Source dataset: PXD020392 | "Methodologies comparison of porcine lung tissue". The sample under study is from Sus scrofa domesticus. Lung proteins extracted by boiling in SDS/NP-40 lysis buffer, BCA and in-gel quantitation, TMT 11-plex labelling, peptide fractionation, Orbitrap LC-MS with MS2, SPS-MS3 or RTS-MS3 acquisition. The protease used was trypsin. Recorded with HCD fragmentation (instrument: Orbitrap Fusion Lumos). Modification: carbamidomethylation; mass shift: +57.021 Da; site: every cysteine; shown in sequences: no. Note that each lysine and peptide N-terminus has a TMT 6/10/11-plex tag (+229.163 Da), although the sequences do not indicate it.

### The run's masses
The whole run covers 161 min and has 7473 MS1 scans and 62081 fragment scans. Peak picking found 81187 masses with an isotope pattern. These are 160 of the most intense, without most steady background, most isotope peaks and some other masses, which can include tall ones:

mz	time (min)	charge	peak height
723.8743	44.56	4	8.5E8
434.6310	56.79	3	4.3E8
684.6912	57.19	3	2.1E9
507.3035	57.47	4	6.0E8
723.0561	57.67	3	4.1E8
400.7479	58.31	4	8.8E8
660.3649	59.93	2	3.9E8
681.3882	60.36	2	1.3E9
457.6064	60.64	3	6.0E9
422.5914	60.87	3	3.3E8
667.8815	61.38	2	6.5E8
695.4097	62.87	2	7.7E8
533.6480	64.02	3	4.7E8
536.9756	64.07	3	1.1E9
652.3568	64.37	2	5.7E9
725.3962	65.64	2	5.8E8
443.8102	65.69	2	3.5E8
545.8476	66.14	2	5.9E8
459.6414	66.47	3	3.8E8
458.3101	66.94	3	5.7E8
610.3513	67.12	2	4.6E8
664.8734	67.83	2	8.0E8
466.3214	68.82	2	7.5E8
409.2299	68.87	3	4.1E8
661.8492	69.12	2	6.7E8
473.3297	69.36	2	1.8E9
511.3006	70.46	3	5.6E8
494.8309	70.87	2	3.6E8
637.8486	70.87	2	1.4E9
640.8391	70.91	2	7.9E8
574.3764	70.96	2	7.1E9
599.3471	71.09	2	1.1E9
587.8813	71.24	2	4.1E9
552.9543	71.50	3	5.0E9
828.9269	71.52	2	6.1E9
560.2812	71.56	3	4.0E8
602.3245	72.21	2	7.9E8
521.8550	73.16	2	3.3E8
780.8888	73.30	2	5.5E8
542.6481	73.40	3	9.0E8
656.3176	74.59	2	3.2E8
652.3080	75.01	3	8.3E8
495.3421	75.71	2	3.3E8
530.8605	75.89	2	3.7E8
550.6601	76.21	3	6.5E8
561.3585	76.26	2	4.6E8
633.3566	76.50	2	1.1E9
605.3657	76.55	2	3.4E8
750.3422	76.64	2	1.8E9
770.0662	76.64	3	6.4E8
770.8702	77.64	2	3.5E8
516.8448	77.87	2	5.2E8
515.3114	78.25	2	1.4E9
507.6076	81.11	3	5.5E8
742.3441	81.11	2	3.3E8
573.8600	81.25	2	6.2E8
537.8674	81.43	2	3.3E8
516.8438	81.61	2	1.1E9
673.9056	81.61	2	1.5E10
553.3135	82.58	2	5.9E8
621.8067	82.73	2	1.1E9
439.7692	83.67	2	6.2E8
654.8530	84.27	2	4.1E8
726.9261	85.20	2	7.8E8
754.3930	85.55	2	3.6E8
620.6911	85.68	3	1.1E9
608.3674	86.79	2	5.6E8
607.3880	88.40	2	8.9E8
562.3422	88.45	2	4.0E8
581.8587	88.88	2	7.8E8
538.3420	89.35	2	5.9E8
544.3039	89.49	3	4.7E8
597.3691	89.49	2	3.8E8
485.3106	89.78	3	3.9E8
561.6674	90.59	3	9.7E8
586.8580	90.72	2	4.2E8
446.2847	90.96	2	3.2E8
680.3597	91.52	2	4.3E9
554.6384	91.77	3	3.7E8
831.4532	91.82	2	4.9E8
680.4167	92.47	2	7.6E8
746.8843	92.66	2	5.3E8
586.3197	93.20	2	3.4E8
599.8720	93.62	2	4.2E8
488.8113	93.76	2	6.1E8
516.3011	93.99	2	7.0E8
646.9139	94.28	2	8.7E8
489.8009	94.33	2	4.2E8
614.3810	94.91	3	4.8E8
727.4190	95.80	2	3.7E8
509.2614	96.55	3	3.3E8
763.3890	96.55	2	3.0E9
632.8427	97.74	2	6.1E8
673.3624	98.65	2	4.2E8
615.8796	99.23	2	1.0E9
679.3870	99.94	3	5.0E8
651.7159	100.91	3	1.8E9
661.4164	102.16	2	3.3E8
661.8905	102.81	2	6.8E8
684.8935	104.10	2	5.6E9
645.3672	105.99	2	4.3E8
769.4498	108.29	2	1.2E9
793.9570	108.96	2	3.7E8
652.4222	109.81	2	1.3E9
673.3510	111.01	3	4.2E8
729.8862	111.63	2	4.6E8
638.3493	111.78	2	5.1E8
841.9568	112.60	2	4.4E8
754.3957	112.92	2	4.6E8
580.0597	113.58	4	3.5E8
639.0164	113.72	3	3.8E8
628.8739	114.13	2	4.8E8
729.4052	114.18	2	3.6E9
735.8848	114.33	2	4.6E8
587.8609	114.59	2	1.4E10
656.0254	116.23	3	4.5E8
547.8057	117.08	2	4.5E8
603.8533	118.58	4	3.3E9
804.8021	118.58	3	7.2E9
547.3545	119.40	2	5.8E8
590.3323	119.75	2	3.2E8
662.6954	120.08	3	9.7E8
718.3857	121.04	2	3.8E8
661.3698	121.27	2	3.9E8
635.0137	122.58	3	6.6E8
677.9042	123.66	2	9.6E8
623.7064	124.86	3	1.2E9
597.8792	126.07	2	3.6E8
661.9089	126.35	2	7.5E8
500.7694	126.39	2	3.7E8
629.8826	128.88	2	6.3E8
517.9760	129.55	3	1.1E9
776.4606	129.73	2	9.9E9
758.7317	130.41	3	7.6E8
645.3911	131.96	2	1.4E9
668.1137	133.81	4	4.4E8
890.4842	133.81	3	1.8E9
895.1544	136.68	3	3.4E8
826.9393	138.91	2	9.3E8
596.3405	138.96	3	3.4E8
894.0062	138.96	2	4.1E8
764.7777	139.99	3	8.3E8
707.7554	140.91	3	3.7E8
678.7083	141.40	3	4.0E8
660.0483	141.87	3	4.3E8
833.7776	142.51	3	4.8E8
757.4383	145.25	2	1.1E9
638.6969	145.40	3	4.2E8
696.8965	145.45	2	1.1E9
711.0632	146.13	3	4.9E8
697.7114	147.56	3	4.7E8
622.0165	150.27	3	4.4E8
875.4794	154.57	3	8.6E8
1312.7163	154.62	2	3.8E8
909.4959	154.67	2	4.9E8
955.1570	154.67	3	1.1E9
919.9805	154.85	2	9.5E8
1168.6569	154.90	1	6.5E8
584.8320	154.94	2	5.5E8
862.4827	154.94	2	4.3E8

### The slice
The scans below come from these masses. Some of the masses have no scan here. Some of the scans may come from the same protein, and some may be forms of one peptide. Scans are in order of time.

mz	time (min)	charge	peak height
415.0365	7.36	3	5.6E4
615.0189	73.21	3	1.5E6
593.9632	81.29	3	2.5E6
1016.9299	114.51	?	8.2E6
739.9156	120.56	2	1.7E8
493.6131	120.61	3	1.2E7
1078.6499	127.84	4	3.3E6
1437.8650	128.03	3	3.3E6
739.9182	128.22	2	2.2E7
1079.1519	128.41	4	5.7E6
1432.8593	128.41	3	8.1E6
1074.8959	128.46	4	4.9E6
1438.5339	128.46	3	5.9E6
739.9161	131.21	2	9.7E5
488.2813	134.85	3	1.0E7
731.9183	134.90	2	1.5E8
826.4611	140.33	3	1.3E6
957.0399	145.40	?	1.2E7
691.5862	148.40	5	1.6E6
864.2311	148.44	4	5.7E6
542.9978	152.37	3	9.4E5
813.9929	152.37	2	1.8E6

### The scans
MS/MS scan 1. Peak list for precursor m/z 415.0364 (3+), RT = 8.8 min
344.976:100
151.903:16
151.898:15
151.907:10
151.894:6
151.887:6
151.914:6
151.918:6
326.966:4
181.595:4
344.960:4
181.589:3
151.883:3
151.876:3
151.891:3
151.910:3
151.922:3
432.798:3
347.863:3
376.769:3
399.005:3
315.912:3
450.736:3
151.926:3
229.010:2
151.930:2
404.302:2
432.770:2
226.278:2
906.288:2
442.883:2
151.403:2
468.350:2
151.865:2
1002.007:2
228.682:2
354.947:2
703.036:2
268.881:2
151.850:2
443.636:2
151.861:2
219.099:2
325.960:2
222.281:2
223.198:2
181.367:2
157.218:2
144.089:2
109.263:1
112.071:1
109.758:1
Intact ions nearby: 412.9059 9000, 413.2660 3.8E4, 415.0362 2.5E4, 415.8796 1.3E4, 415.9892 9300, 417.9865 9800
Annotation: none
Leading candidate: unknown

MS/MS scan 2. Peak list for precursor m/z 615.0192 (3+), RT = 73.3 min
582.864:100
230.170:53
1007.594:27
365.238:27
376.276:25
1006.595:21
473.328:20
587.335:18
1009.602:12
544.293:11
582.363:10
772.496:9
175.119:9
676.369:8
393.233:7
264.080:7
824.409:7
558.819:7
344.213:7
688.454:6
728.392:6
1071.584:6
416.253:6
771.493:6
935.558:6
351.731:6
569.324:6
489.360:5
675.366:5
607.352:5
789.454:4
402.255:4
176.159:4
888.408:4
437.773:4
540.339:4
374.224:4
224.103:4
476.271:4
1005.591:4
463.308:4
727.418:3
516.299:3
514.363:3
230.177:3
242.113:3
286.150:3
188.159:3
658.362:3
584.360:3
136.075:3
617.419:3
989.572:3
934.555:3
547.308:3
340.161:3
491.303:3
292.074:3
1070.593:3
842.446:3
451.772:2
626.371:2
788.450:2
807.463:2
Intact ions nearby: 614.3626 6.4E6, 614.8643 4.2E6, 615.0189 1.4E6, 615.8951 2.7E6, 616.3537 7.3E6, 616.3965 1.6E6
Annotation:
| m/z | ion |
|---|---|
| 376.276 | y1 |
| 463.308 | y2 |
| 626.371 | y3 |
| 727.418 | y4 |
| 842.446 | y5 |
| 351.731 | b2^2 |
| 416.253 | b3^2 |
| 451.772 | b4^2 |
| 558.819 | b6^2 |
| 136.075 | immonium Y |
| 230.170 | tag ion |
Leading candidate: KDEAVDTYSK, probability 90%
From: Spermatid perinuclear RNA-binding protein (STRBP, A0A8D1WXU1)

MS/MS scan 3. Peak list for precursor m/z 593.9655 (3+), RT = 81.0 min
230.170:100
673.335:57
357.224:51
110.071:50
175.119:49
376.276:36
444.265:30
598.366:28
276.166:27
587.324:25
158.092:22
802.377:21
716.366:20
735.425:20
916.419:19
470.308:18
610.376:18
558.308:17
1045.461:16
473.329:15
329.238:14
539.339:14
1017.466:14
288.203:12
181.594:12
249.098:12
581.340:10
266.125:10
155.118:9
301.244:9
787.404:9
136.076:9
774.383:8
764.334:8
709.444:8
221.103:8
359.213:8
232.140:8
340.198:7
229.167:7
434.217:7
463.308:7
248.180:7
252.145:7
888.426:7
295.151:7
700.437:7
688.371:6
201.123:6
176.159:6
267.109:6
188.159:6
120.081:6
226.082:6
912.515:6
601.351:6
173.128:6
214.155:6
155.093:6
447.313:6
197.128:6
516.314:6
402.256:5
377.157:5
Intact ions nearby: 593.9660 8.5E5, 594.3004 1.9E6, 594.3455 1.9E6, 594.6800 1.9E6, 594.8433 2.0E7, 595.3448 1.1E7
Annotation:
| m/z | ion |
|---|---|
| 175.119 | y1 |
| 288.203 | y2 |
| 357.224 | y3 |
| 470.308 | y4 |
| 598.366 | y5 |
| 735.425 | y6 |
| 329.238 | b1 |
| 444.265 | b2 |
| 558.308 | b3 |
| 673.335 | b4 |
| 802.377 | b5 |
| 916.419 | b6 |
| 1045.461 | b7 |
| 158.092 | y1-NH3 |
| 340.198 | y3-NH3 |
| 581.340 | y5-NH3 |
| 359.213 | y6-H2O^2 |
| 301.244 | a1 |
| 774.383 | a5 |
| 888.426 | a6 |
| 1017.466 | a7 |
| 249.098 | int EH-H2O |
| 266.125 | int HQ |
| 267.109 | int EH |
| 110.071 | immonium H |
| 230.170 | tag ion |
Leading candidate: VDNDENEHQLS(-18.01)LR, probability 90%
From: Nucleophosmin (A0A8D0Q4C3)

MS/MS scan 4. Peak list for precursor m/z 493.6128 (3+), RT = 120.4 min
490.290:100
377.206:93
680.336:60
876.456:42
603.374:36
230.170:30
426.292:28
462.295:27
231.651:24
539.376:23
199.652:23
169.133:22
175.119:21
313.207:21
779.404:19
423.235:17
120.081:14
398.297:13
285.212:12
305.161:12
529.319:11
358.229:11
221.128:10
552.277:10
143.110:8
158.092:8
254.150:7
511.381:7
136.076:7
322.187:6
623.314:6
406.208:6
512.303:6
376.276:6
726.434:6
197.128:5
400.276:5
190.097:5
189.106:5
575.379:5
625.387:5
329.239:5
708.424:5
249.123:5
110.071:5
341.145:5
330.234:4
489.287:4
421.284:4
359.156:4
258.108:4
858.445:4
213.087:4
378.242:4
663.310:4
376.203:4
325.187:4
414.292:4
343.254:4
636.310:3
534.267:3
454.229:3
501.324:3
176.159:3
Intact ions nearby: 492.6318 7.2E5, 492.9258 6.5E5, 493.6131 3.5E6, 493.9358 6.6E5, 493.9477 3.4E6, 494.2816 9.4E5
Annotation:
| m/z | ion |
|---|---|
| 175.119 | y1 |
| 322.187 | y2 |
| 423.235 | y3 |
| 552.277 | y4 |
| 623.314 | y5 |
| 680.336 | y6 |
| 779.404 | y7 |
| 876.456 | y8 |
| 377.206 | b1 |
| 490.290 | b2 |
| 603.374 | b3 |
| 158.092 | y1-NH3 |
| 305.161 | y2-NH3 |
| 406.208 | y3-NH3 |
| 534.267 | y4-H2O |
| 663.310 | y6-NH3 |
| 858.445 | y8-H2O |
| 426.292 | b2-CH4SO |
| 539.376 | b3-CH4SO |
| 462.295 | a2 |
| 575.379 | a3 |
| 169.133 | int PV-CO |
| 197.128 | int PV |
| 221.128 | int TF-CO |
| 249.123 | int TF |
| 254.150 | int PVG |
| 258.108 | int GAE |
| 325.187 | int PVGA |
| 359.156 | int GAET |
| 454.229 | int PVGAE |
| 120.081 | immonium F |
| 230.170 | tag ion |
Leading candidate: M(+15.99)ILPVGAETFR, probability 99%
From: phosphopyruvate hydratase (ENO1, A0A0B8RSY9)

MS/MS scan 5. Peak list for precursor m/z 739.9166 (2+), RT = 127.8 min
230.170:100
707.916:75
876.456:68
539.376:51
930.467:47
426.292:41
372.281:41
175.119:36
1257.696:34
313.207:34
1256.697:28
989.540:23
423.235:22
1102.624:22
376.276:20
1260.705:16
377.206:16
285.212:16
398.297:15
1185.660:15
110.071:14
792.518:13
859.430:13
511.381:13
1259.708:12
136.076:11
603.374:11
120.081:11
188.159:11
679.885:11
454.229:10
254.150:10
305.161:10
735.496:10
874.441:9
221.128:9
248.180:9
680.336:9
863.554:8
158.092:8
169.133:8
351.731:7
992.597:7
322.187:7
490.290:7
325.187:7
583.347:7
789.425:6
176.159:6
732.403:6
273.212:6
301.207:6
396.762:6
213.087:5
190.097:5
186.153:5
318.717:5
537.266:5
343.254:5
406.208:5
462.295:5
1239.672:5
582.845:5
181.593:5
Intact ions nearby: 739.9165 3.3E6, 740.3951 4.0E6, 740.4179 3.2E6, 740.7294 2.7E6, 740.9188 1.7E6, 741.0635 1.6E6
Same neutral mass as scan 4, in a different charge state, but 7 min later. Shared peaks include that scan's b1, b2, b3, y1, y2, y3, y6 and y8.
Annotation:
| m/z | ion |
|---|---|
| 175.119 | y1 |
| 322.187 | y2 |
| 423.235 | y3 |
| 680.336 | y6 |
| 876.456 | y8 |
| 989.540 | y9 |
| 1102.624 | y10 |
| 377.206 | b1 |
| 490.290 | b2 |
| 603.374 | b3 |
| 158.092 | y1-NH3 |
| 305.161 | y2-NH3 |
| 406.208 | y3-NH3 |
| 859.430 | y8-NH3 |
| 426.292 | b2-CH4SO |
| 539.376 | b3-CH4SO |
| 735.496 | b5-CH4SO |
| 792.518 | b6-CH4SO |
| 863.554 | b7-CH4SO |
| 992.597 | b8-CH4SO |
| 462.295 | a2 |
| 707.916 | p-CH4SO^2 |
| 254.150 | int PVG |
| 325.187 | int PVGA |
| 454.229 | int PVGAE |
| 120.081 | immonium F |
| 230.170 | tag ion |
Leading candidate: M(+15.99)ILPVGAETFR, probability 99%
From: phosphopyruvate hydratase (ENO1, A0A0B8RSY9)

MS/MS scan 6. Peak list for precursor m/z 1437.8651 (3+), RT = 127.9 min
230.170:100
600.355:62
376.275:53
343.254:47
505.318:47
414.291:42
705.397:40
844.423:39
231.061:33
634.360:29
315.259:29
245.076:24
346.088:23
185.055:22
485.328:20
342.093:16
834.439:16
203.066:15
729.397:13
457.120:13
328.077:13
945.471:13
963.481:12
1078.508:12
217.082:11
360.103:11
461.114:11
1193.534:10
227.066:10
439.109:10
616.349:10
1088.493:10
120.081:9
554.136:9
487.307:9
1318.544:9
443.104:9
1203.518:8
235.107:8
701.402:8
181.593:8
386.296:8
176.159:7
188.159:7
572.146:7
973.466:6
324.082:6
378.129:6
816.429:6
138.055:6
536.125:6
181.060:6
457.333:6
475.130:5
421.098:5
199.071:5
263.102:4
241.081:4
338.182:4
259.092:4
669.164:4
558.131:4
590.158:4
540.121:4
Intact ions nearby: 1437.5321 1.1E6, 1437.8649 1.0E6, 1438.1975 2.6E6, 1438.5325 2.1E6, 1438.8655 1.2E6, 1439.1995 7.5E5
Annotation:
| m/z | ion |
|---|---|
| 376.275 | y1 |
| 505.318 | y2 |
| 634.360 | y3 |
| 705.397 | y4 |
| 834.439 | y5 |
| 963.481 | y6 |
| 1078.508 | y7 |
| 1193.534 | y8 |
| 343.254 | b1 |
| 414.291 | b2 |
| 485.328 | b3 |
| 600.355 | b4 |
| 729.397 | b5 |
| 844.423 | b6 |
| 973.466 | b7 |
| 1088.493 | b8 |
| 1203.518 | b9 |
| 1318.544 | b10 |
| 487.307 | y2-H2O |
| 616.349 | y3-H2O |
| 816.429 | y5-H2O |
| 945.471 | y6-H2O |
| 315.259 | a1 |
| 386.296 | a2 |
| 457.333 | a3 |
| 701.402 | a5 |
| 203.066 | int DD-CO |
| 217.082 | int DE-CO |
| 227.066 | int DE-H2O |
| 231.061 | int DD |
| 235.107 | int DF-CO |
| 241.081 | int EE-H2O |
| 245.076 | int DE |
| 259.092 | int EE |
| 263.102 | int DF |
| 342.093 | int DED-H2O |
| 346.088 | int DDD |
| 360.103 | int DED |
| 378.129 | int DDF |
| 461.114 | int DDDD |
| 475.130 | int DEDD |
| 120.081 | immonium F |
| 230.170 | tag ion |
Leading candidate: LAADEDEDDDEDEDDDDEDDDDDDFDDEEAEEK as its M+1 isotope, probability 99%
From: Nucleophosmin (A0A8D0Q4C3)

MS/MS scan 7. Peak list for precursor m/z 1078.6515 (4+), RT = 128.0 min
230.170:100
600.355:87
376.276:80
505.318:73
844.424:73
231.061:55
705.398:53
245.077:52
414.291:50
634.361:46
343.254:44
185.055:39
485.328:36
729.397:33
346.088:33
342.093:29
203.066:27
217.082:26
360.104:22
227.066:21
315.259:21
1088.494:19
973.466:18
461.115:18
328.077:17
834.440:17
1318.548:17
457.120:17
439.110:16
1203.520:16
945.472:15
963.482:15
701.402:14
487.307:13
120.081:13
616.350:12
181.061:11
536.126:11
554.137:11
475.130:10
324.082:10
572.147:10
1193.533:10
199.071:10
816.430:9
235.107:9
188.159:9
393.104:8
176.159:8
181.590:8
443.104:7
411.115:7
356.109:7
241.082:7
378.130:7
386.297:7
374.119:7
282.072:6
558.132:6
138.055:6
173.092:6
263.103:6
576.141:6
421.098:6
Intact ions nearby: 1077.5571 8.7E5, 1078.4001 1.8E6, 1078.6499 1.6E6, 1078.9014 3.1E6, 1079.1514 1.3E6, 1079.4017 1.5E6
Annotation:
| m/z | ion |
|---|---|
| 376.276 | y1 |
| 505.318 | y2 |
| 634.361 | y3 |
| 705.398 | y4 |
| 834.440 | y5 |
| 963.482 | y6 |
| 1193.533 | y8 |
| 343.254 | b1 |
| 414.291 | b2 |
| 485.328 | b3 |
| 600.355 | b4 |
| 729.397 | b5 |
| 844.424 | b6 |
| 973.466 | b7 |
| 1088.494 | b8 |
| 1203.520 | b9 |
| 1318.548 | b10 |
| 487.307 | y2-H2O |
| 616.350 | y3-H2O |
| 816.430 | y5-H2O |
| 945.472 | y6-H2O |
| 315.259 | a1 |
| 386.297 | a2 |
| 701.402 | a5 |
| 203.066 | int DD-CO |
| 217.082 | int DE-CO |
| 227.066 | int DE-H2O |
| 231.061 | int DD |
| 235.107 | int DF-CO |
| 245.077 | int DE |
| 263.103 | int DF |
| 342.093 | int DED-H2O |
| 346.088 | int DDD |
| 356.109 | int EDE-H2O |
| 360.104 | int DED |
| 374.119 | int EDE |
| 378.130 | int DDF |
| 461.115 | int DDDD |
| 475.130 | int DEDD |
| 120.081 | immonium F |
| 230.170 | tag ion |
Leading candidate: LAADEDEDDDEDEDDDDEDDDDDDFDDEEAEEK as its M+1 isotope, probability 99%
From: Nucleophosmin (A0A8D0Q4C3)

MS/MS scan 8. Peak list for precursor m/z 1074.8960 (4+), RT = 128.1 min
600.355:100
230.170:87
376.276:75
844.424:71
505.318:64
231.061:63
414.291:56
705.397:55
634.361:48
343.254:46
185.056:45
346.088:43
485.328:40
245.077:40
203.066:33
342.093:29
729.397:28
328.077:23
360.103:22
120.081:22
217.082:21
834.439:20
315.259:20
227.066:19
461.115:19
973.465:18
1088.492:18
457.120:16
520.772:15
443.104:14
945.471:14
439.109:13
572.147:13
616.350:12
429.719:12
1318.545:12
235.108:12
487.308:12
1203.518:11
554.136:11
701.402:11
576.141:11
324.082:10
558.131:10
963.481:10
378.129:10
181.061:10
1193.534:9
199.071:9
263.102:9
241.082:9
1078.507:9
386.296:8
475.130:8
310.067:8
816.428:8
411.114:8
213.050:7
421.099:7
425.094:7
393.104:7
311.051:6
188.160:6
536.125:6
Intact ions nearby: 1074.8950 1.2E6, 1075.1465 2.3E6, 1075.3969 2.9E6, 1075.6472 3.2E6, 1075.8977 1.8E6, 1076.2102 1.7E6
Annotation:
| m/z | ion |
|---|---|
| 376.276 | y1 |
| 505.318 | y2 |
| 634.361 | y3 |
| 705.397 | y4 |
| 834.439 | y5 |
| 963.481 | y6 |
| 1078.507 | y7 |
| 1193.534 | y8 |
| 343.254 | b1 |
| 414.291 | b2 |
| 485.328 | b3 |
| 600.355 | b4 |
| 729.397 | b5 |
| 844.424 | b6 |
| 973.465 | b7 |
| 1088.492 | b8 |
| 1203.518 | b9 |
| 1318.545 | b10 |
| 487.308 | y2-H2O |
| 616.350 | y3-H2O |
| 816.428 | y5-H2O |
| 945.471 | y6-H2O |
| 315.259 | a1 |
| 386.296 | a2 |
| 701.402 | a5 |
| 203.066 | int DD-CO |
| 217.082 | int DE-CO |
| 227.066 | int DE-H2O |
| 231.061 | int DD |
| 235.108 | int DF-CO |
| 245.077 | int DE |
| 263.102 | int DF |
| 342.093 | int DED-H2O |
| 346.088 | int DDD |
| 360.103 | int DED |
| 378.129 | int DDF |
| 461.115 | int DDDD |
| 475.130 | int DEDD |
| 120.081 | immonium F |
| 230.170 | tag ion |
Leading candidate: LAADEDEDDDEDDDDDDEDDDDDDFDDEEAEEK, probability 99%
From: a variant or close relative of Nucleophosmin (A0A8D0Q4C3)

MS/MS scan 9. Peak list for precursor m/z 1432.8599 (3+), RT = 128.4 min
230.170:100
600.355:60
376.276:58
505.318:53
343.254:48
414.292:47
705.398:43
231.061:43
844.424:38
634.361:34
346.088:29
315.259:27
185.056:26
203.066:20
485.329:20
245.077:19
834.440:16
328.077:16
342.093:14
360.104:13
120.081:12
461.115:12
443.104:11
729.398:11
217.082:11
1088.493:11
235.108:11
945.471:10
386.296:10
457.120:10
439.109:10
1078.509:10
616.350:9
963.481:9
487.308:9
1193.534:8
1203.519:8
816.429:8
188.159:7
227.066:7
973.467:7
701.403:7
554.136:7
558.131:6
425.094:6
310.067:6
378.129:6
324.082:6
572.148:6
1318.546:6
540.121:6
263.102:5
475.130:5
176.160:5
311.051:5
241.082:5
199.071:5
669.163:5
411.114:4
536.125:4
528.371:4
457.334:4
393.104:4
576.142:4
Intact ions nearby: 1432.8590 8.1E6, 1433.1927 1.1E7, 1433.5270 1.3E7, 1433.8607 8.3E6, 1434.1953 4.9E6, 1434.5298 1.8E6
Same neutral mass as scan 8, in a different charge state and at about the same time. Recurring here: that scan's y1, y2, y3, y4, y5, y6, y7 and y8.
Annotation:
| m/z | ion |
|---|---|
| 376.276 | y1 |
| 505.318 | y2 |
| 634.361 | y3 |
| 705.398 | y4 |
| 834.440 | y5 |
| 963.481 | y6 |
| 1078.509 | y7 |
| 1193.534 | y8 |
| 343.254 | b1 |
| 414.292 | b2 |
| 485.329 | b3 |
| 600.355 | b4 |
| 729.398 | b5 |
| 844.424 | b6 |
| 973.467 | b7 |
| 1088.493 | b8 |
| 1203.519 | b9 |
| 1318.546 | b10 |
| 487.308 | y2-H2O |
| 616.350 | y3-H2O |
| 816.429 | y5-H2O |
| 945.471 | y6-H2O |
| 315.259 | a1 |
| 386.296 | a2 |
| 457.334 | a3 |
| 701.403 | a5 |
| 203.066 | int DD-CO |
| 217.082 | int DE-CO |
| 227.066 | int DE-H2O |
| 231.061 | int DD |
| 235.108 | int DF-CO |
| 245.077 | int DE |
| 263.102 | int DF |
| 342.093 | int DED-H2O |
| 346.088 | int DDD |
| 360.104 | int DED |
| 378.129 | int DDF |
| 461.115 | int DDDD |
| 475.130 | int DEDD |
| 120.081 | immonium F |
| 230.170 | tag ion |
Leading candidate: LAADEDEDDDEDDDDDDEDDDDDDFDDEEAEEK, probability 99%
From: a variant or close relative of Nucleophosmin (A0A8D0Q4C3)

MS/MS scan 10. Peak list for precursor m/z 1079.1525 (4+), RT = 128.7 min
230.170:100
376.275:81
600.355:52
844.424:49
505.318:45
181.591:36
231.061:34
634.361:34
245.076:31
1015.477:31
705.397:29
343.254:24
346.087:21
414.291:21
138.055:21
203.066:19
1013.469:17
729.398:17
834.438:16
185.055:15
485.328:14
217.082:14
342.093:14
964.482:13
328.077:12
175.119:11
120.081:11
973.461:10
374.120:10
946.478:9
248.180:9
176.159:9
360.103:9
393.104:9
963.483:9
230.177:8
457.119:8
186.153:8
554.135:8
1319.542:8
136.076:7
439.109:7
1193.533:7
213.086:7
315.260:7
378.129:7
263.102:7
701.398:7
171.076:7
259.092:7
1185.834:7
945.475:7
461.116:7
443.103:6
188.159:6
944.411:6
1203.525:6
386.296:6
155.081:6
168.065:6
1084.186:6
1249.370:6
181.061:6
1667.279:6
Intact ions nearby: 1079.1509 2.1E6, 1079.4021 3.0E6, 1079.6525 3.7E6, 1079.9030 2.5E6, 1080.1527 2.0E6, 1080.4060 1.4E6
Annotation:
| m/z | ion |
|---|---|
| 376.275 | y1 |
| 505.318 | y2 |
| 634.361 | y3 |
| 705.397 | y4 |
| 834.438 | y5 |
| 963.483 | y6 |
| 1193.533 | y8 |
| 343.254 | b1 |
| 414.291 | b2 |
| 485.328 | b3 |
| 600.355 | b4 |
| 729.398 | b5 |
| 844.424 | b6 |
| 973.461 | b7 |
| 1203.525 | b9 |
| 945.475 | y6-H2O |
| 315.260 | a1 |
| 386.296 | a2 |
| 701.398 | a5 |
| 203.066 | int DD-CO |
| 217.082 | int DE-CO |
| 231.061 | int DD |
| 245.076 | int DE |
| 259.092 | int EE |
| 263.102 | int DF |
| 342.093 | int DED-H2O |
| 346.087 | int DDD |
| 360.103 | int DED |
| 374.120 | int EDE |
| 378.129 | int DDF |
| 461.116 | int DDDD |
| 120.081 | immonium F |
| 230.170 | tag ion |
| 946.478 | y6-H2O+i |
| 964.482 | y6+i |
Leading candidate: LAADEDEDDDEDEDDDDEDDDDDDFDDEEAEEK as its M+3 isotope, probability 90%
From: Nucleophosmin (A0A8D0Q4C3)

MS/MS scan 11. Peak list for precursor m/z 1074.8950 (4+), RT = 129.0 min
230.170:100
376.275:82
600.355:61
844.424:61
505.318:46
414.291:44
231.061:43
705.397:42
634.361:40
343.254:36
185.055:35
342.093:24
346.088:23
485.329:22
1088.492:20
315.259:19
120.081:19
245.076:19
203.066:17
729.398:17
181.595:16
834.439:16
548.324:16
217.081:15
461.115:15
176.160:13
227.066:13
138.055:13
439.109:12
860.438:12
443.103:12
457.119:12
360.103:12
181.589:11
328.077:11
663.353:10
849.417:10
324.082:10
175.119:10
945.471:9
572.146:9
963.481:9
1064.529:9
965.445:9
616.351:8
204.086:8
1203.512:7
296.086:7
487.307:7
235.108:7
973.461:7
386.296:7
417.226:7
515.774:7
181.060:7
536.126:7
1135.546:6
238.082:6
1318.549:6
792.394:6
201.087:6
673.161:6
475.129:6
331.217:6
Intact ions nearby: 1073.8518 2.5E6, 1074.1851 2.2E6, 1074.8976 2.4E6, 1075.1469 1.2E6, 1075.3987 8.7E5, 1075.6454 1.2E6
The same precursor as scan 8. Recurring here: that scan's b9, b10, y1, y2, y3, y4, y5 and y6.
Annotation:
| m/z | ion |
|---|---|
| 376.275 | y1 |
| 505.318 | y2 |
| 634.361 | y3 |
| 705.397 | y4 |
| 834.439 | y5 |
| 963.481 | y6 |
| 343.254 | b1 |
| 414.291 | b2 |
| 485.329 | b3 |
| 600.355 | b4 |
| 729.398 | b5 |
| 844.424 | b6 |
| 973.461 | b7 |
| 1088.492 | b8 |
| 1203.512 | b9 |
| 1318.549 | b10 |
| 487.307 | y2-H2O |
| 616.351 | y3-H2O |
| 945.471 | y6-H2O |
| 315.259 | a1 |
| 386.296 | a2 |
| 201.087 | int EA |
| 203.066 | int DD-CO |
| 217.081 | int DE-CO |
| 227.066 | int DE-H2O |
| 231.061 | int DD |
| 245.076 | int DE |
| 342.093 | int DED-H2O |
| 346.088 | int DDD |
| 360.103 | int DED |
| 461.115 | int DDDD |
| 475.129 | int DEDD |
| 120.081 | immonium F |
| 230.170 | tag ion |
Leading candidate: LAADEDEDDDEDDDDDDEDDDDDDFDDEEAEEK, probability 99%
From: a variant or close relative of Nucleophosmin (A0A8D0Q4C3)

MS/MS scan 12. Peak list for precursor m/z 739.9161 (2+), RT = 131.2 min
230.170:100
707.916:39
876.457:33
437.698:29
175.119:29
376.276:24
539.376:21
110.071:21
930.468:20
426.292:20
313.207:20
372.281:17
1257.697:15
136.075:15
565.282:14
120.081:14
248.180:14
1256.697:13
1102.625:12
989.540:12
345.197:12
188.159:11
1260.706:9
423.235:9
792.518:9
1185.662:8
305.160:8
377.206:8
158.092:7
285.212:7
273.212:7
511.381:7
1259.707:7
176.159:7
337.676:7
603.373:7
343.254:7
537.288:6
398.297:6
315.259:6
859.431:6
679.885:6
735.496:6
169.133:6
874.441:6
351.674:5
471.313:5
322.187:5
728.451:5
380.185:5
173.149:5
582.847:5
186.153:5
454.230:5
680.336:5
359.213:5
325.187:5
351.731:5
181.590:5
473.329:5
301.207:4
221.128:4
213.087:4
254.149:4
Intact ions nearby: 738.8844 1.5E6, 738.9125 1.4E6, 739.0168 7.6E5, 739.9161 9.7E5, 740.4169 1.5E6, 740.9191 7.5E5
Same precursor as scan 5, but 3 min later. The peaks in common include scan 5's b3, y1, y2, y3, y6, y8, y9 and y10.
Annotation:
| m/z | ion |
|---|---|
| 175.119 | y1 |
| 322.187 | y2 |
| 423.235 | y3 |
| 680.336 | y6 |
| 876.457 | y8 |
| 989.540 | y9 |
| 1102.625 | y10 |
| 377.206 | b1 |
| 603.373 | b3 |
| 158.092 | y1-NH3 |
| 305.160 | y2-NH3 |
| 859.431 | y8-NH3 |
| 426.292 | b2-CH4SO |
| 539.376 | b3-CH4SO |
| 735.496 | b5-CH4SO |
| 792.518 | b6-CH4SO |
| 707.916 | p-CH4SO^2 |
| 254.149 | int PVG |
| 325.187 | int PVGA |
| 454.230 | int PVGAE |
| 120.081 | immonium F |
| 230.170 | tag ion |
Leading candidate: M(+15.99)ILPVGAETFR, probability 99%
From: phosphopyruvate hydratase (ENO1, A0A0B8RSY9)

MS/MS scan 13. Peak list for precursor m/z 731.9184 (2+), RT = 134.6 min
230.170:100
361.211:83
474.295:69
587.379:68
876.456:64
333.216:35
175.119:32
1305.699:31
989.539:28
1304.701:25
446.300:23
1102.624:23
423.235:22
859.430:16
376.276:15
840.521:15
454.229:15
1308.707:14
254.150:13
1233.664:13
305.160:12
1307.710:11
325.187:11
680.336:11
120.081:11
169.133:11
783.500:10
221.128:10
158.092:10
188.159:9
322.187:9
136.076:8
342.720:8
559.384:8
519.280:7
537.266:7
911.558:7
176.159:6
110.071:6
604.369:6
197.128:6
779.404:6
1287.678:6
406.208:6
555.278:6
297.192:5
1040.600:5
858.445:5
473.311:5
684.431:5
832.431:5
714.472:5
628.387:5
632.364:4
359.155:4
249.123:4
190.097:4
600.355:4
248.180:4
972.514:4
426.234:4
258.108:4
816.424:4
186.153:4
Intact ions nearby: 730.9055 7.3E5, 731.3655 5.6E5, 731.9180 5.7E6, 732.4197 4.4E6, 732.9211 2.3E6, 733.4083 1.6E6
Relative to scan 4, this peptide measures about 15.99 Da lighter. Shared peaks include that scan's y1, y2, y3, y6, y7 and y8. Shifted by that mass: that scan's b1 to 361.211, b2 to 474.295, b3 to 587.379.
Annotation:
| m/z | ion |
|---|---|
| 175.119 | y1 |
| 322.187 | y2 |
| 423.235 | y3 |
| 680.336 | y6 |
| 779.404 | y7 |
| 876.456 | y8 |
| 989.539 | y9 |
| 1102.624 | y10 |
| 361.211 | b1 |
| 474.295 | b2 |
| 587.379 | b3 |
| 684.431 | b4 |
| 783.500 | b5 |
| 840.521 | b6 |
| 911.558 | b7 |
| 1040.600 | b8 |
| 158.092 | y1-NH3 |
| 305.160 | y2-NH3 |
| 406.208 | y3-NH3 |
| 858.445 | y8-H2O |
| 859.430 | y8-NH3 |
| 972.514 | y9-NH3 |
| 333.216 | a1 |
| 446.300 | a2 |
| 559.384 | a3 |
| 169.133 | int PV-CO |
| 197.128 | int PV |
| 221.128 | int TF-CO |
| 249.123 | int TF |
| 254.150 | int PVG |
| 258.108 | int GAE |
| 325.187 | int PVGA |
| 359.155 | int GAET |
| 454.229 | int PVGAE |
| 555.278 | int PVGAET |
| 120.081 | immonium F |
| 230.170 | tag ion |
Leading candidate: MILPVGAETFR, probability 99%
From: phosphopyruvate hydratase (ENO1, A0A0B8RSY9)

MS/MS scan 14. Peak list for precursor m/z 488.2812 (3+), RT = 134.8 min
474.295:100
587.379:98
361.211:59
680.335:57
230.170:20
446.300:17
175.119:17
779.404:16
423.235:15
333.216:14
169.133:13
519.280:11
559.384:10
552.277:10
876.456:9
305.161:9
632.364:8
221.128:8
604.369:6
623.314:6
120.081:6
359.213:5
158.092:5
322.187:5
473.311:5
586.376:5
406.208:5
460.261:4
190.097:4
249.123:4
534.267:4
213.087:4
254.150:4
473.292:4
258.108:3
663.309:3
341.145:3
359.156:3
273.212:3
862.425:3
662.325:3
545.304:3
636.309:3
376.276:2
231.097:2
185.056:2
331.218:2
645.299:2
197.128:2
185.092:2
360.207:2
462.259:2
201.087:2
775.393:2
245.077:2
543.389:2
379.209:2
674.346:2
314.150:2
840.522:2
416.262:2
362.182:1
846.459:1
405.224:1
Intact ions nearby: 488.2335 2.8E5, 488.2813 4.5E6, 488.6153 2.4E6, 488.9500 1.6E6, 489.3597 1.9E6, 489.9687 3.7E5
Same neutral mass as scan 13, at another charge and at about the same time. The peaks in common include that scan's b3, b6, y1, y2, y3, y6, y7 and y8.
Annotation:
| m/z | ion |
|---|---|
| 175.119 | y1 |
| 322.187 | y2 |
| 423.235 | y3 |
| 552.277 | y4 |
| 623.314 | y5 |
| 680.335 | y6 |
| 779.404 | y7 |
| 876.456 | y8 |
| 361.211 | b1 |
| 474.295 | b2 |
| 587.379 | b3 |
| 840.522 | b6 |
| 158.092 | y1-NH3 |
| 305.161 | y2-NH3 |
| 405.224 | y3-H2O |
| 406.208 | y3-NH3 |
| 534.267 | y4-H2O |
| 662.325 | y6-H2O |
| 663.309 | y6-NH3 |
| 333.216 | a1 |
| 446.300 | a2 |
| 559.384 | a3 |
| 169.133 | int PV-CO |
| 197.128 | int PV |
| 201.087 | int AE |
| 213.087 | int ET-H2O |
| 221.128 | int TF-CO |
| 231.097 | int ET |
| 249.123 | int TF |
| 254.150 | int PVG |
| 258.108 | int GAE |
| 359.156 | int GAET |
| 120.081 | immonium F |
| 230.170 | tag ion |
Leading candidate: MILPVGAETFR, probability 99%
From: phosphopyruvate hydratase (ENO1, A0A0B8RSY9)

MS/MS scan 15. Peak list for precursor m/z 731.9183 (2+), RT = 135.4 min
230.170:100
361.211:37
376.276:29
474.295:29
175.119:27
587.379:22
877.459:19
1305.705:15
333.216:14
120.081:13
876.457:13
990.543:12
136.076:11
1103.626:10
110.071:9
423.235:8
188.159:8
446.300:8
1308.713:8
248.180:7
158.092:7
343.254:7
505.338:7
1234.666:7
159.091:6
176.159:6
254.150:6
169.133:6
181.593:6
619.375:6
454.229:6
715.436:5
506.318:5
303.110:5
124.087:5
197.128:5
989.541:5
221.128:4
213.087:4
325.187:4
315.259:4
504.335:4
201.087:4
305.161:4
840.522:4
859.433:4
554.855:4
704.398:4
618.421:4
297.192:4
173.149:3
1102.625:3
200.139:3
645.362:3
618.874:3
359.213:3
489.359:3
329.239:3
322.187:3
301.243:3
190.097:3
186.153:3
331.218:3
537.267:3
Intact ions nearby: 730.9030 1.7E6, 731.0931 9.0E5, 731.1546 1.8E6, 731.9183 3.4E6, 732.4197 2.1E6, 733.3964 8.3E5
The same precursor as scan 13. Recurring here: that scan's b3, b6, y1, y2, y3, y8, y9 and y10.
Annotation:
| m/z | ion |
|---|---|
| 175.119 | y1 |
| 322.187 | y2 |
| 423.235 | y3 |
| 876.457 | y8 |
| 989.541 | y9 |
| 1102.625 | y10 |
| 361.211 | b1 |
| 474.295 | b2 |
| 587.379 | b3 |
| 840.522 | b6 |
| 158.092 | y1-NH3 |
| 305.161 | y2-NH3 |
| 859.433 | y8-NH3 |
| 333.216 | a1 |
| 446.300 | a2 |
| 254.150 | int PVG |
| 325.187 | int PVGA |
| 454.229 | int PVGAE |
| 120.081 | immonium F |
| 230.170 | tag ion |
Leading candidate: MILPVGAETFR, probability 99%
From: phosphopyruvate hydratase (ENO1, A0A0B8RSY9)

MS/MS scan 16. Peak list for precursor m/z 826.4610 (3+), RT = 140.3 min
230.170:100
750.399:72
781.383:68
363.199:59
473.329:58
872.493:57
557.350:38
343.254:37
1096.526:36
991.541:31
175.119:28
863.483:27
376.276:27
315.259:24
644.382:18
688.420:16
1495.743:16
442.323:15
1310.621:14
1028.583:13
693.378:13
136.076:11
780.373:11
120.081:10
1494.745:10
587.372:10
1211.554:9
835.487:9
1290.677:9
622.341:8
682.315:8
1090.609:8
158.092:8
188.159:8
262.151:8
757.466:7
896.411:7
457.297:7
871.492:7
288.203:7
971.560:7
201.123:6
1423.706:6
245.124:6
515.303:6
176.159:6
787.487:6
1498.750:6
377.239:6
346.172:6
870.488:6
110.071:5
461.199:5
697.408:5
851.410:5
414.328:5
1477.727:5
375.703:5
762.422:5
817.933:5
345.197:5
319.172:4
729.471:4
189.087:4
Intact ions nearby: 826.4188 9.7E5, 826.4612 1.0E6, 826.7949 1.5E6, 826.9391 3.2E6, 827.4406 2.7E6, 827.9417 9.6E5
Annotation:
| m/z | ion |
|---|---|
| 376.276 | y1 |
| 473.329 | y2 |
| 587.372 | y3 |
| 688.420 | y4 |
| 787.487 | y5 |
| 377.239 | b1 |
| 622.341 | b4 |
| 693.378 | b5 |
| 750.399 | b6 |
| 863.483 | b7 |
| 991.541 | b8 |
| 1090.609 | b9 |
| 835.487 | a7 |
| 120.081 | immonium F |
| 230.170 | tag ion |
Leading candidate: FTGSAGIQVVGDDLTVTNPK, probability 99%
From: phosphopyruvate hydratase (ENO1, A0A0B8RSY9)
Likely interfering peptide: LVDSLDVGFDTSR (2+), giving y1 175.119, y2 262.151, y3 363.199, b2 442.323, b3 557.350, b4 644.382, y6 682.315, b5 757.466, y7 781.383, b6 872.493, y8 896.411, b7 971.560, b8 1028.583, y10 1096.526, y11 1211.554, b10 1290.677, y12 1310.621

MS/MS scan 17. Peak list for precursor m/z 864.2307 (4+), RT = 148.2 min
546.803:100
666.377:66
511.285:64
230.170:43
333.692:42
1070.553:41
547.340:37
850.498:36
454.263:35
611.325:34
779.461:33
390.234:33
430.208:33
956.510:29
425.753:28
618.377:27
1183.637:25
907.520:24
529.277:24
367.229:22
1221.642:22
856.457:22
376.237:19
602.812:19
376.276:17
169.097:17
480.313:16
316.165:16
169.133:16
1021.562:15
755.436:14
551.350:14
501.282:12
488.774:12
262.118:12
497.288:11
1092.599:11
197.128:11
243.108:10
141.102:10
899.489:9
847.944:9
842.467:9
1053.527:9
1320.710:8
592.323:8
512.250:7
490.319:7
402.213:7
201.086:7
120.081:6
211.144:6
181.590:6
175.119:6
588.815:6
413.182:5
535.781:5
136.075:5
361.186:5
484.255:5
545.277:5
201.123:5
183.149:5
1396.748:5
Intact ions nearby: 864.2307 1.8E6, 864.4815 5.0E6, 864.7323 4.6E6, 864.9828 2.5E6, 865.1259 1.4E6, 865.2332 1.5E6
Annotation:
| m/z | ion |
|---|---|
| 376.276 | y1 |
| 490.319 | y2 |
| 547.340 | y3 |
| 618.377 | y4 |
| 755.436 | y5 |
| 842.467 | y6 |
| 899.489 | y7 |
| 956.510 | y8 |
| 1070.553 | y9 |
| 535.781 | y9^2 |
| 1183.637 | y10 |
| 592.323 | y10^2 |
| 1396.748 | y12 |
| 856.457 | y15^2 |
| 367.229 | b1 |
| 480.313 | b2 |
| 551.350 | b3 |
| 666.377 | b4 |
| 333.692 | b4^2 |
| 779.461 | b5 |
| 390.234 | b5^2 |
| 850.498 | b6 |
| 425.753 | b6^2 |
| 907.520 | b7 |
| 454.263 | b7^2 |
| 1021.562 | b8 |
| 511.285 | b8^2 |
| 1092.599 | b9 |
| 546.803 | b9^2 |
| 1221.642 | b10 |
| 611.325 | b10^2 |
| 1320.710 | b11 |
| 1053.527 | y9-NH3 |
| 847.944 | y15-NH3^2 |
| 602.812 | b10-NH3^2 |
| 141.102 | int PA-CO |
| 169.097 | int PA |
| 169.133 | int PV-CO |
| 183.149 | int LP-CO |
| 197.128 | int PV |
| 201.086 | int AE |
| 211.144 | int LP |
| 243.108 | int AGN |
| 262.118 | int FN |
| 316.165 | int PAF |
| 361.186 | int FNV |
| 430.208 | int PAFN |
| 529.277 | int PAFNV |
| 120.081 | immonium F |
| 230.170 | tag ion |
Leading candidate: HIADLAGNAEVILPVPAFNVINGGSHAGNK, probability 99%
From: phosphopyruvate hydratase (ENO1, A0A0B8RSY9)

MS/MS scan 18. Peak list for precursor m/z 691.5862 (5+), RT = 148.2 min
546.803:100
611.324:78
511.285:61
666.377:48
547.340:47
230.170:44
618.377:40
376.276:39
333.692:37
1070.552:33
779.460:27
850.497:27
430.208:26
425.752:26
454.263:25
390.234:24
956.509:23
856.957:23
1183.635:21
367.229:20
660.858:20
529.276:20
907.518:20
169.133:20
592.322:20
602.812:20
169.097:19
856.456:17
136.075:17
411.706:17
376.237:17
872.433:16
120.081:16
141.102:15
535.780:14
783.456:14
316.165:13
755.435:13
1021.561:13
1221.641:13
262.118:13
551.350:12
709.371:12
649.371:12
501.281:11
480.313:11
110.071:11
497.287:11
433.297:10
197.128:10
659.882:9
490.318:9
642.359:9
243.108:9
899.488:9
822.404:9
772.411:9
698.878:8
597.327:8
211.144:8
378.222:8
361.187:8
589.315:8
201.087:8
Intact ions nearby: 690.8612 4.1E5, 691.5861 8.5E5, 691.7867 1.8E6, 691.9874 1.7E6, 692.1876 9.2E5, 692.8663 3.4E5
Same neutral mass as scan 17, in a different charge state and at about the same time. Shared peaks include scan 17's y5, y7, y8, y9, y9^2, y10, y10^2 and y15^2.
Annotation:
| m/z | ion |
|---|---|
| 376.276 | y1 |
| 490.318 | y2 |
| 547.340 | y3 |
| 618.377 | y4 |
| 755.435 | y5 |
| 378.222 | y5^2 |
| 899.488 | y7 |
| 956.509 | y8 |
| 1070.552 | y9 |
| 535.780 | y9^2 |
| 1183.635 | y10 |
| 592.322 | y10^2 |
| 698.878 | y12^2 |
| 772.411 | y13^2 |
| 856.456 | y15^2 |
| 367.229 | b1 |
| 480.313 | b2 |
| 551.350 | b3 |
| 666.377 | b4 |
| 333.692 | b4^2 |
| 779.460 | b5 |
| 390.234 | b5^2 |
| 850.497 | b6 |
| 425.752 | b6^2 |
| 907.518 | b7 |
| 454.263 | b7^2 |
| 1021.561 | b8 |
| 511.285 | b8^2 |
| 546.803 | b9^2 |
| 1221.641 | b10 |
| 611.324 | b10^2 |
| 660.858 | b11^2 |
| 602.812 | b10-NH3^2 |
| 141.102 | int PA-CO |
| 169.097 | int PA |
| 169.133 | int PV-CO |
| 197.128 | int PV |
| 201.087 | int AE |
| 211.144 | int LP |
| 243.108 | int AGN |
| 262.118 | int FN |
| 316.165 | int PAF |
| 361.187 | int FNV |
| 430.208 | int PAFN |
| 529.276 | int PAFNV |
| 642.359 | int PAFNVI |
| 110.071 | immonium H |
| 120.081 | immonium F |
| 230.170 | tag ion |
| 856.957 | y15^2+i |
Leading candidate: HIADLAGNAEVILPVPAFNVINGGSHAGNK, probability 99%
From: phosphopyruvate hydratase (ENO1, A0A0B8RSY9)

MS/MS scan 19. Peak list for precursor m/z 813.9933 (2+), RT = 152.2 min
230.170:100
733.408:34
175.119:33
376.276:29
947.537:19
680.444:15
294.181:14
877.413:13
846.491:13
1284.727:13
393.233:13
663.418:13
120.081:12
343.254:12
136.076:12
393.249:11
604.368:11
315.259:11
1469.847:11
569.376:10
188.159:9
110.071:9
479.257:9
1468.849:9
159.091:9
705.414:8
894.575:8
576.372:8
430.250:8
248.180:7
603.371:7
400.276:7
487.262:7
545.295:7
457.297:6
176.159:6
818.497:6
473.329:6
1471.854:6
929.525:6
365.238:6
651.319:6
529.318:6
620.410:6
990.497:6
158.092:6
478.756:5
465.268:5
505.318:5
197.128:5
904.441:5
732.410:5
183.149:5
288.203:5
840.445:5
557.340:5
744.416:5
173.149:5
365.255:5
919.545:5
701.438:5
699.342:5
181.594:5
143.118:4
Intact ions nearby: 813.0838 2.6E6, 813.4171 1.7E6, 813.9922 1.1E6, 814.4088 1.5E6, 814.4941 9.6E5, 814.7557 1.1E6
Annotation:
| m/z | ion |
|---|---|
| 175.119 | y1 |
| 288.203 | y2 |
| 680.444 | y6 |
| 894.575 | y8 |
| 1284.727 | y12 |
| 343.254 | b1 |
| 400.276 | b2 |
| 457.297 | b3 |
| 604.368 | b4 |
| 733.408 | b5 |
| 846.491 | b6 |
| 947.537 | b7 |
| 158.092 | y1-NH3 |
| 663.418 | y6-NH3 |
| 929.525 | b7-H2O |
| 315.259 | a1 |
| 576.372 | a4 |
| 705.414 | a5 |
| 818.497 | a6 |
| 919.545 | a7 |
| 294.181 | int PPV |
| 393.249 | int PPVV |
| 120.081 | immonium F |
| 230.170 | tag ion |
Leading candidate: LGGFEITPPVVLR, probability 99%
From: Nucleophosmin (A0A8D0Q4C3)

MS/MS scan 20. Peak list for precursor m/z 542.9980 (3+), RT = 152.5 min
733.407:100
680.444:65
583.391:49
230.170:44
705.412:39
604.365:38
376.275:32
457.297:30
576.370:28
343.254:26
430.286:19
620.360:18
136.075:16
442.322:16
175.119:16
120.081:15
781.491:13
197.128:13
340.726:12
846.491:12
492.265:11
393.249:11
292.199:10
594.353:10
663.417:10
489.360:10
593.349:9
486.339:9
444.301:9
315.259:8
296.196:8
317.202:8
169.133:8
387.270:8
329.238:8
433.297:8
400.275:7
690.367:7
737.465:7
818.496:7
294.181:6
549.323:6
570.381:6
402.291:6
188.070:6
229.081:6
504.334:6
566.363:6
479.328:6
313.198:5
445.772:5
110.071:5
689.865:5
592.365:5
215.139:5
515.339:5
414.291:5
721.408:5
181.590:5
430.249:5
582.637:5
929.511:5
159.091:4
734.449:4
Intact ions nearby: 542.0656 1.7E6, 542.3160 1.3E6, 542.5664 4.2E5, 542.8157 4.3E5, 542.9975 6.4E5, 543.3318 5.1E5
The same neutral mass as scan 19, in a different charge state and at about the same time. Recurring here: scan 19's b1, b2, b3, b4, b5, b6, y1 and y6.
Annotation:
| m/z | ion |
|---|---|
| 175.119 | y1 |
| 387.270 | y3 |
| 486.339 | y4 |
| 583.391 | y5 |
| 292.199 | y5^2 |
| 680.444 | y6 |
| 340.726 | y6^2 |
| 781.491 | y7 |
| 343.254 | b1 |
| 400.275 | b2 |
| 457.297 | b3 |
| 604.365 | b4 |
| 733.407 | b5 |
| 846.491 | b6 |
| 566.363 | y5-NH3 |
| 663.417 | y6-NH3 |
| 315.259 | a1 |
| 576.370 | a4 |
| 705.412 | a5 |
| 818.496 | a6 |
| 169.133 | int PV-CO |
| 197.128 | int PV |
| 215.139 | int IT |
| 294.181 | int PPV |
| 296.196 | int PVV |
| 393.249 | int PPVV |
| 120.081 | immonium F |
| 230.170 | tag ion |
Leading candidate: LGGFEITPPVVLR, probability 99%
From: Nucleophosmin (A0A8D0Q4C3)

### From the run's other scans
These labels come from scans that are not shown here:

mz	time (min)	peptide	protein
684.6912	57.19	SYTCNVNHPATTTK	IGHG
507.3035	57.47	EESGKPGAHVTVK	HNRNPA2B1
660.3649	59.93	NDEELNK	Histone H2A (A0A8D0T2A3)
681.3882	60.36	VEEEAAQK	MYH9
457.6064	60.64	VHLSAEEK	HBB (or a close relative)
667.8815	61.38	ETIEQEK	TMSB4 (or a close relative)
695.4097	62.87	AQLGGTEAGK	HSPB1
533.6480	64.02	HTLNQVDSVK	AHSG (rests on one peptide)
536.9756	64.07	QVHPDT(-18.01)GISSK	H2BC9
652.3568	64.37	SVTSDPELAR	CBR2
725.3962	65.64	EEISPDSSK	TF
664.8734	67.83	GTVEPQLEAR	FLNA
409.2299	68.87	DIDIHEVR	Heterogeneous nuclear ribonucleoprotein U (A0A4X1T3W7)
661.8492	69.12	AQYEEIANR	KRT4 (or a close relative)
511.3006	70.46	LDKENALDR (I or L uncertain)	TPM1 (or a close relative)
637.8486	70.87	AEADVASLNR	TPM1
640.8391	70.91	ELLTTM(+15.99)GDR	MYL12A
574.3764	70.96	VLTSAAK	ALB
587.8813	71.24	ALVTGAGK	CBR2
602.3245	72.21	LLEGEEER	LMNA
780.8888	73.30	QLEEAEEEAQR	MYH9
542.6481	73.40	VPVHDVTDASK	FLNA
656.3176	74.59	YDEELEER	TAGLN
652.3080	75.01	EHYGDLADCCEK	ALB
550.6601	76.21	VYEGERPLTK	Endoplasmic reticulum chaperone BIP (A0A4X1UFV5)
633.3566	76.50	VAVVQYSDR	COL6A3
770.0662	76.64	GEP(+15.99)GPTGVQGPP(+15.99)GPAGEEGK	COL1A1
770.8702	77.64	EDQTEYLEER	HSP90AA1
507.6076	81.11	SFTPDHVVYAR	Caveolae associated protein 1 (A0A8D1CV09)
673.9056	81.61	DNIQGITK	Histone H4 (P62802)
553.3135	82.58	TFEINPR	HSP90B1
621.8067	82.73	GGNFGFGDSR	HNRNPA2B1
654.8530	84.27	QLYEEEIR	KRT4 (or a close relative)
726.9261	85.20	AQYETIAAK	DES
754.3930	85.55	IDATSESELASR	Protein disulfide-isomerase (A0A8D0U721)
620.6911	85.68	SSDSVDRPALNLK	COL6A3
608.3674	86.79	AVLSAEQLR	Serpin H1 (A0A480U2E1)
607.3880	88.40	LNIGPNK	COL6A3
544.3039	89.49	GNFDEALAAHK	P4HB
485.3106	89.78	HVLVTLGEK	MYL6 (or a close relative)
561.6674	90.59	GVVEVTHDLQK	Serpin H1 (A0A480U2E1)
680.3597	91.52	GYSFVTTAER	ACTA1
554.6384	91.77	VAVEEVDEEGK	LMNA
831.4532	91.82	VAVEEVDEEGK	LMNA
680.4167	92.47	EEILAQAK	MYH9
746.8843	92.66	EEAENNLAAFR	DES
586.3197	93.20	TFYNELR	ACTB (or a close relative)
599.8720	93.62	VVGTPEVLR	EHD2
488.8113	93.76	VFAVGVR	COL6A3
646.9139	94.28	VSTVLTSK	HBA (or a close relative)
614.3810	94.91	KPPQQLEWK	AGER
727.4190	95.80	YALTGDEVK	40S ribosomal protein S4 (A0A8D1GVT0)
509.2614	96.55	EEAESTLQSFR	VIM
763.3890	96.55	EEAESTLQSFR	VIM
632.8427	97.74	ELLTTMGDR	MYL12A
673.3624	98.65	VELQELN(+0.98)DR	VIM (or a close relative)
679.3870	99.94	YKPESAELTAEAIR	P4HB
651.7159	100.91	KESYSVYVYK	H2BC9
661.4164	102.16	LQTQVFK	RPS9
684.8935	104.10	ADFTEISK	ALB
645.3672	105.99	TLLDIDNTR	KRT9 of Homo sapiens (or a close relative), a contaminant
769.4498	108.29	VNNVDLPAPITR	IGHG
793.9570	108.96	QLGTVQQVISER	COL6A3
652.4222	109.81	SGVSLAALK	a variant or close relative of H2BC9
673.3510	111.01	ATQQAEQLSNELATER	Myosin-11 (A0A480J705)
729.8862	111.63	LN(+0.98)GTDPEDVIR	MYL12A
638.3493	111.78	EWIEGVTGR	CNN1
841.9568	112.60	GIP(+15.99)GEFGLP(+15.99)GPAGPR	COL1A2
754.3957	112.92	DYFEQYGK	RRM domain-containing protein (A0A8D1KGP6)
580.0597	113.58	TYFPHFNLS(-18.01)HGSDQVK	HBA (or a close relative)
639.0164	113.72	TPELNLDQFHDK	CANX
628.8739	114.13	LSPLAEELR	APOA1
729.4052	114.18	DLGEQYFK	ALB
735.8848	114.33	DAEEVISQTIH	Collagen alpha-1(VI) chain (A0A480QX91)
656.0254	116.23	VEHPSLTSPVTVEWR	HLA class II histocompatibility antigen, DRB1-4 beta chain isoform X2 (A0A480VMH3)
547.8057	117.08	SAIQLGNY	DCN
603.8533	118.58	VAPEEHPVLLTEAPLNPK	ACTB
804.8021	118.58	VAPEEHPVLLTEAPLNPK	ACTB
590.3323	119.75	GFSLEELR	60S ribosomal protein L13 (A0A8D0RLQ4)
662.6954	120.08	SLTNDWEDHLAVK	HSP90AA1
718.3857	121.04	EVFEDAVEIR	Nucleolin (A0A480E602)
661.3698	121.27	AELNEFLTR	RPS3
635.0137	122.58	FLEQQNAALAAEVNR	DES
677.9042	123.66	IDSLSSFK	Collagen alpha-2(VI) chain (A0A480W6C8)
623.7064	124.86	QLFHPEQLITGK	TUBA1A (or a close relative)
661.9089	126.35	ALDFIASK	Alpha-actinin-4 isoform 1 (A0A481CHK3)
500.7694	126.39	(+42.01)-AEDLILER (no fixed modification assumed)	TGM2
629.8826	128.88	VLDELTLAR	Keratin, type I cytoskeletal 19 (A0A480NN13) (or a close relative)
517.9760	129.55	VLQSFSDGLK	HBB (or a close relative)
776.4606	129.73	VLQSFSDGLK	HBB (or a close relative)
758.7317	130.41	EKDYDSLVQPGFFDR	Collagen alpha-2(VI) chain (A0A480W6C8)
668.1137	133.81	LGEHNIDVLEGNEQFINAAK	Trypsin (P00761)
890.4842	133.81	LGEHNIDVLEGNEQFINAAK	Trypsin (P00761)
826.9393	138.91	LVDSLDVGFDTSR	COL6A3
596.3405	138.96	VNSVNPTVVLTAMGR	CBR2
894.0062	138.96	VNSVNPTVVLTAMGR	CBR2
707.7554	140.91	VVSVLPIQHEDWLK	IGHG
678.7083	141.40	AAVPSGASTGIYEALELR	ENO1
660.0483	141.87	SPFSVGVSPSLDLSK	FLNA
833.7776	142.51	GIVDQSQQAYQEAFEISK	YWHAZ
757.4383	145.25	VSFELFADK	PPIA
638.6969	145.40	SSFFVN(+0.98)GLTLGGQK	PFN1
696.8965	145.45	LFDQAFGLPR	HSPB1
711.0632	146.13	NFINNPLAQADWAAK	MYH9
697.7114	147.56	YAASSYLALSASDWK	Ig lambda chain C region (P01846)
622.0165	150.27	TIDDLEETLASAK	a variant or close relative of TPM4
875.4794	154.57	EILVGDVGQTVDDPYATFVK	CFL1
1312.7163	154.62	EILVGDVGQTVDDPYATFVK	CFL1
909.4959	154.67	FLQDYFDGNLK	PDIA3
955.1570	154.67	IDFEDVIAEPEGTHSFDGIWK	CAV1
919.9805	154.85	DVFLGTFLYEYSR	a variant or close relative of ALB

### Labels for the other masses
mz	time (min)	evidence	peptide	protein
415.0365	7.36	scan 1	not assigned	-
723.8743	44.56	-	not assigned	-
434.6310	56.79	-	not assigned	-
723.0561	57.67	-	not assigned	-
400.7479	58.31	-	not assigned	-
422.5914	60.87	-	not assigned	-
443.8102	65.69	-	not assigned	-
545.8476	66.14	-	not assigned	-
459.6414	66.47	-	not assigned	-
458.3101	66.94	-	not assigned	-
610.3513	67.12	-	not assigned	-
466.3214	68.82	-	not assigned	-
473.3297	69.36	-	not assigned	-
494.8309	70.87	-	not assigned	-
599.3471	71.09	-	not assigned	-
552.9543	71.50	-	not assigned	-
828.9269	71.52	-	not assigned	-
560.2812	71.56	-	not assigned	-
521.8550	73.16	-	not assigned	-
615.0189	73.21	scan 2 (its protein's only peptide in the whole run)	KDEAVDTYSK	STRBP (rests on one peptide)
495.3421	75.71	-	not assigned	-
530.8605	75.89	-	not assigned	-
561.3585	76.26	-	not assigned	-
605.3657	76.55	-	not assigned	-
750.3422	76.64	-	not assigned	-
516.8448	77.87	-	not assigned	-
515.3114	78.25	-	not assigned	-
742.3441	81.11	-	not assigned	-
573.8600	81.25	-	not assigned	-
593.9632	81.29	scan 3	VDNDENEHQLS(-18.01)LR	Nucleophosmin (A0A8D0Q4C3)
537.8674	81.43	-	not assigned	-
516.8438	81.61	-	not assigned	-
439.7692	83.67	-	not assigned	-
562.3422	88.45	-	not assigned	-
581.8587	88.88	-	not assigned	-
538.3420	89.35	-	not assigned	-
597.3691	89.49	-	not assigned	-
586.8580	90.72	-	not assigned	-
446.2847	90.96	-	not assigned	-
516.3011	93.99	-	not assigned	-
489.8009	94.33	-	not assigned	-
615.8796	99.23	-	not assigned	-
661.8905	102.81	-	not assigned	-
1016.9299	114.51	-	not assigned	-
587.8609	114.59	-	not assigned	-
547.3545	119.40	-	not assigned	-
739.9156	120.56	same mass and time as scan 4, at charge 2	M(+15.99)ILPVGAETFR	ENO1
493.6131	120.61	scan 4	M(+15.99)ILPVGAETFR	ENO1
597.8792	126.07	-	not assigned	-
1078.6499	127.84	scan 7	LAADEDEDDDEDEDDDDEDDDDDDFDDEEAEEK as its M+1 isotope	Nucleophosmin (A0A8D0Q4C3)
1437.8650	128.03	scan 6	LAADEDEDDDEDEDDDDEDDDDDDFDDEEAEEK as its M+1 isotope	Nucleophosmin (A0A8D0Q4C3)
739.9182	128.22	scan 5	M(+15.99)ILPVGAETFR	ENO1
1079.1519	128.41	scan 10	LAADEDEDDDEDEDDDDEDDDDDDFDDEEAEEK as its M+3 isotope	Nucleophosmin (A0A8D0Q4C3)
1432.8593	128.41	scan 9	LAADEDEDDDEDDDDDDEDDDDDDFDDEEAEEK	a variant or close relative of Nucleophosmin (A0A8D0Q4C3)
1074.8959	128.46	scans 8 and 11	LAADEDEDDDEDDDDDDEDDDDDDFDDEEAEEK	a variant or close relative of Nucleophosmin (A0A8D0Q4C3)
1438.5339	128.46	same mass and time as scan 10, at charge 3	LAADEDEDDDEDEDDDDEDDDDDDFDDEEAEEK as its M+3 isotope	Nucleophosmin (A0A8D0Q4C3)
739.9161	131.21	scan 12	M(+15.99)ILPVGAETFR	ENO1
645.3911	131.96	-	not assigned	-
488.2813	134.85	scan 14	MILPVGAETFR	ENO1
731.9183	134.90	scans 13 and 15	MILPVGAETFR	ENO1
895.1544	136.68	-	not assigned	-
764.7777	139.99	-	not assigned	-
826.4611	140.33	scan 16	FTGSAGIQVVGDDLTVTNPK	ENO1
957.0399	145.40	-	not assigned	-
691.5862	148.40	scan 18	HIADLAGNAEVILPVPAFNVINGGSHAGNK	ENO1
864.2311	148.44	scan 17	HIADLAGNAEVILPVPAFNVINGGSHAGNK	ENO1
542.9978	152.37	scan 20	LGGFEITPPVVLR	Nucleophosmin (A0A8D0Q4C3)
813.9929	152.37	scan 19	LGGFEITPPVVLR	Nucleophosmin (A0A8D0Q4C3)
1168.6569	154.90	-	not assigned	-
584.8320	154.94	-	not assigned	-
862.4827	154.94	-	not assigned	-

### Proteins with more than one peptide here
- Scans 3, 6, 7, 8, 9, 10, 11, 19 and 20: 4 peptides of Nucleophosmin (A0A8D0Q4C3) or of its close relatives.
- Scans 4, 5, 12, 13, 14, 15, 16, 17 and 18: 3 peptides of phosphopyruvate hydratase (ENO1, A0A0B8RSY9). These scans cover residues 133-162, 169-179 and 307-326 of its 434 residues.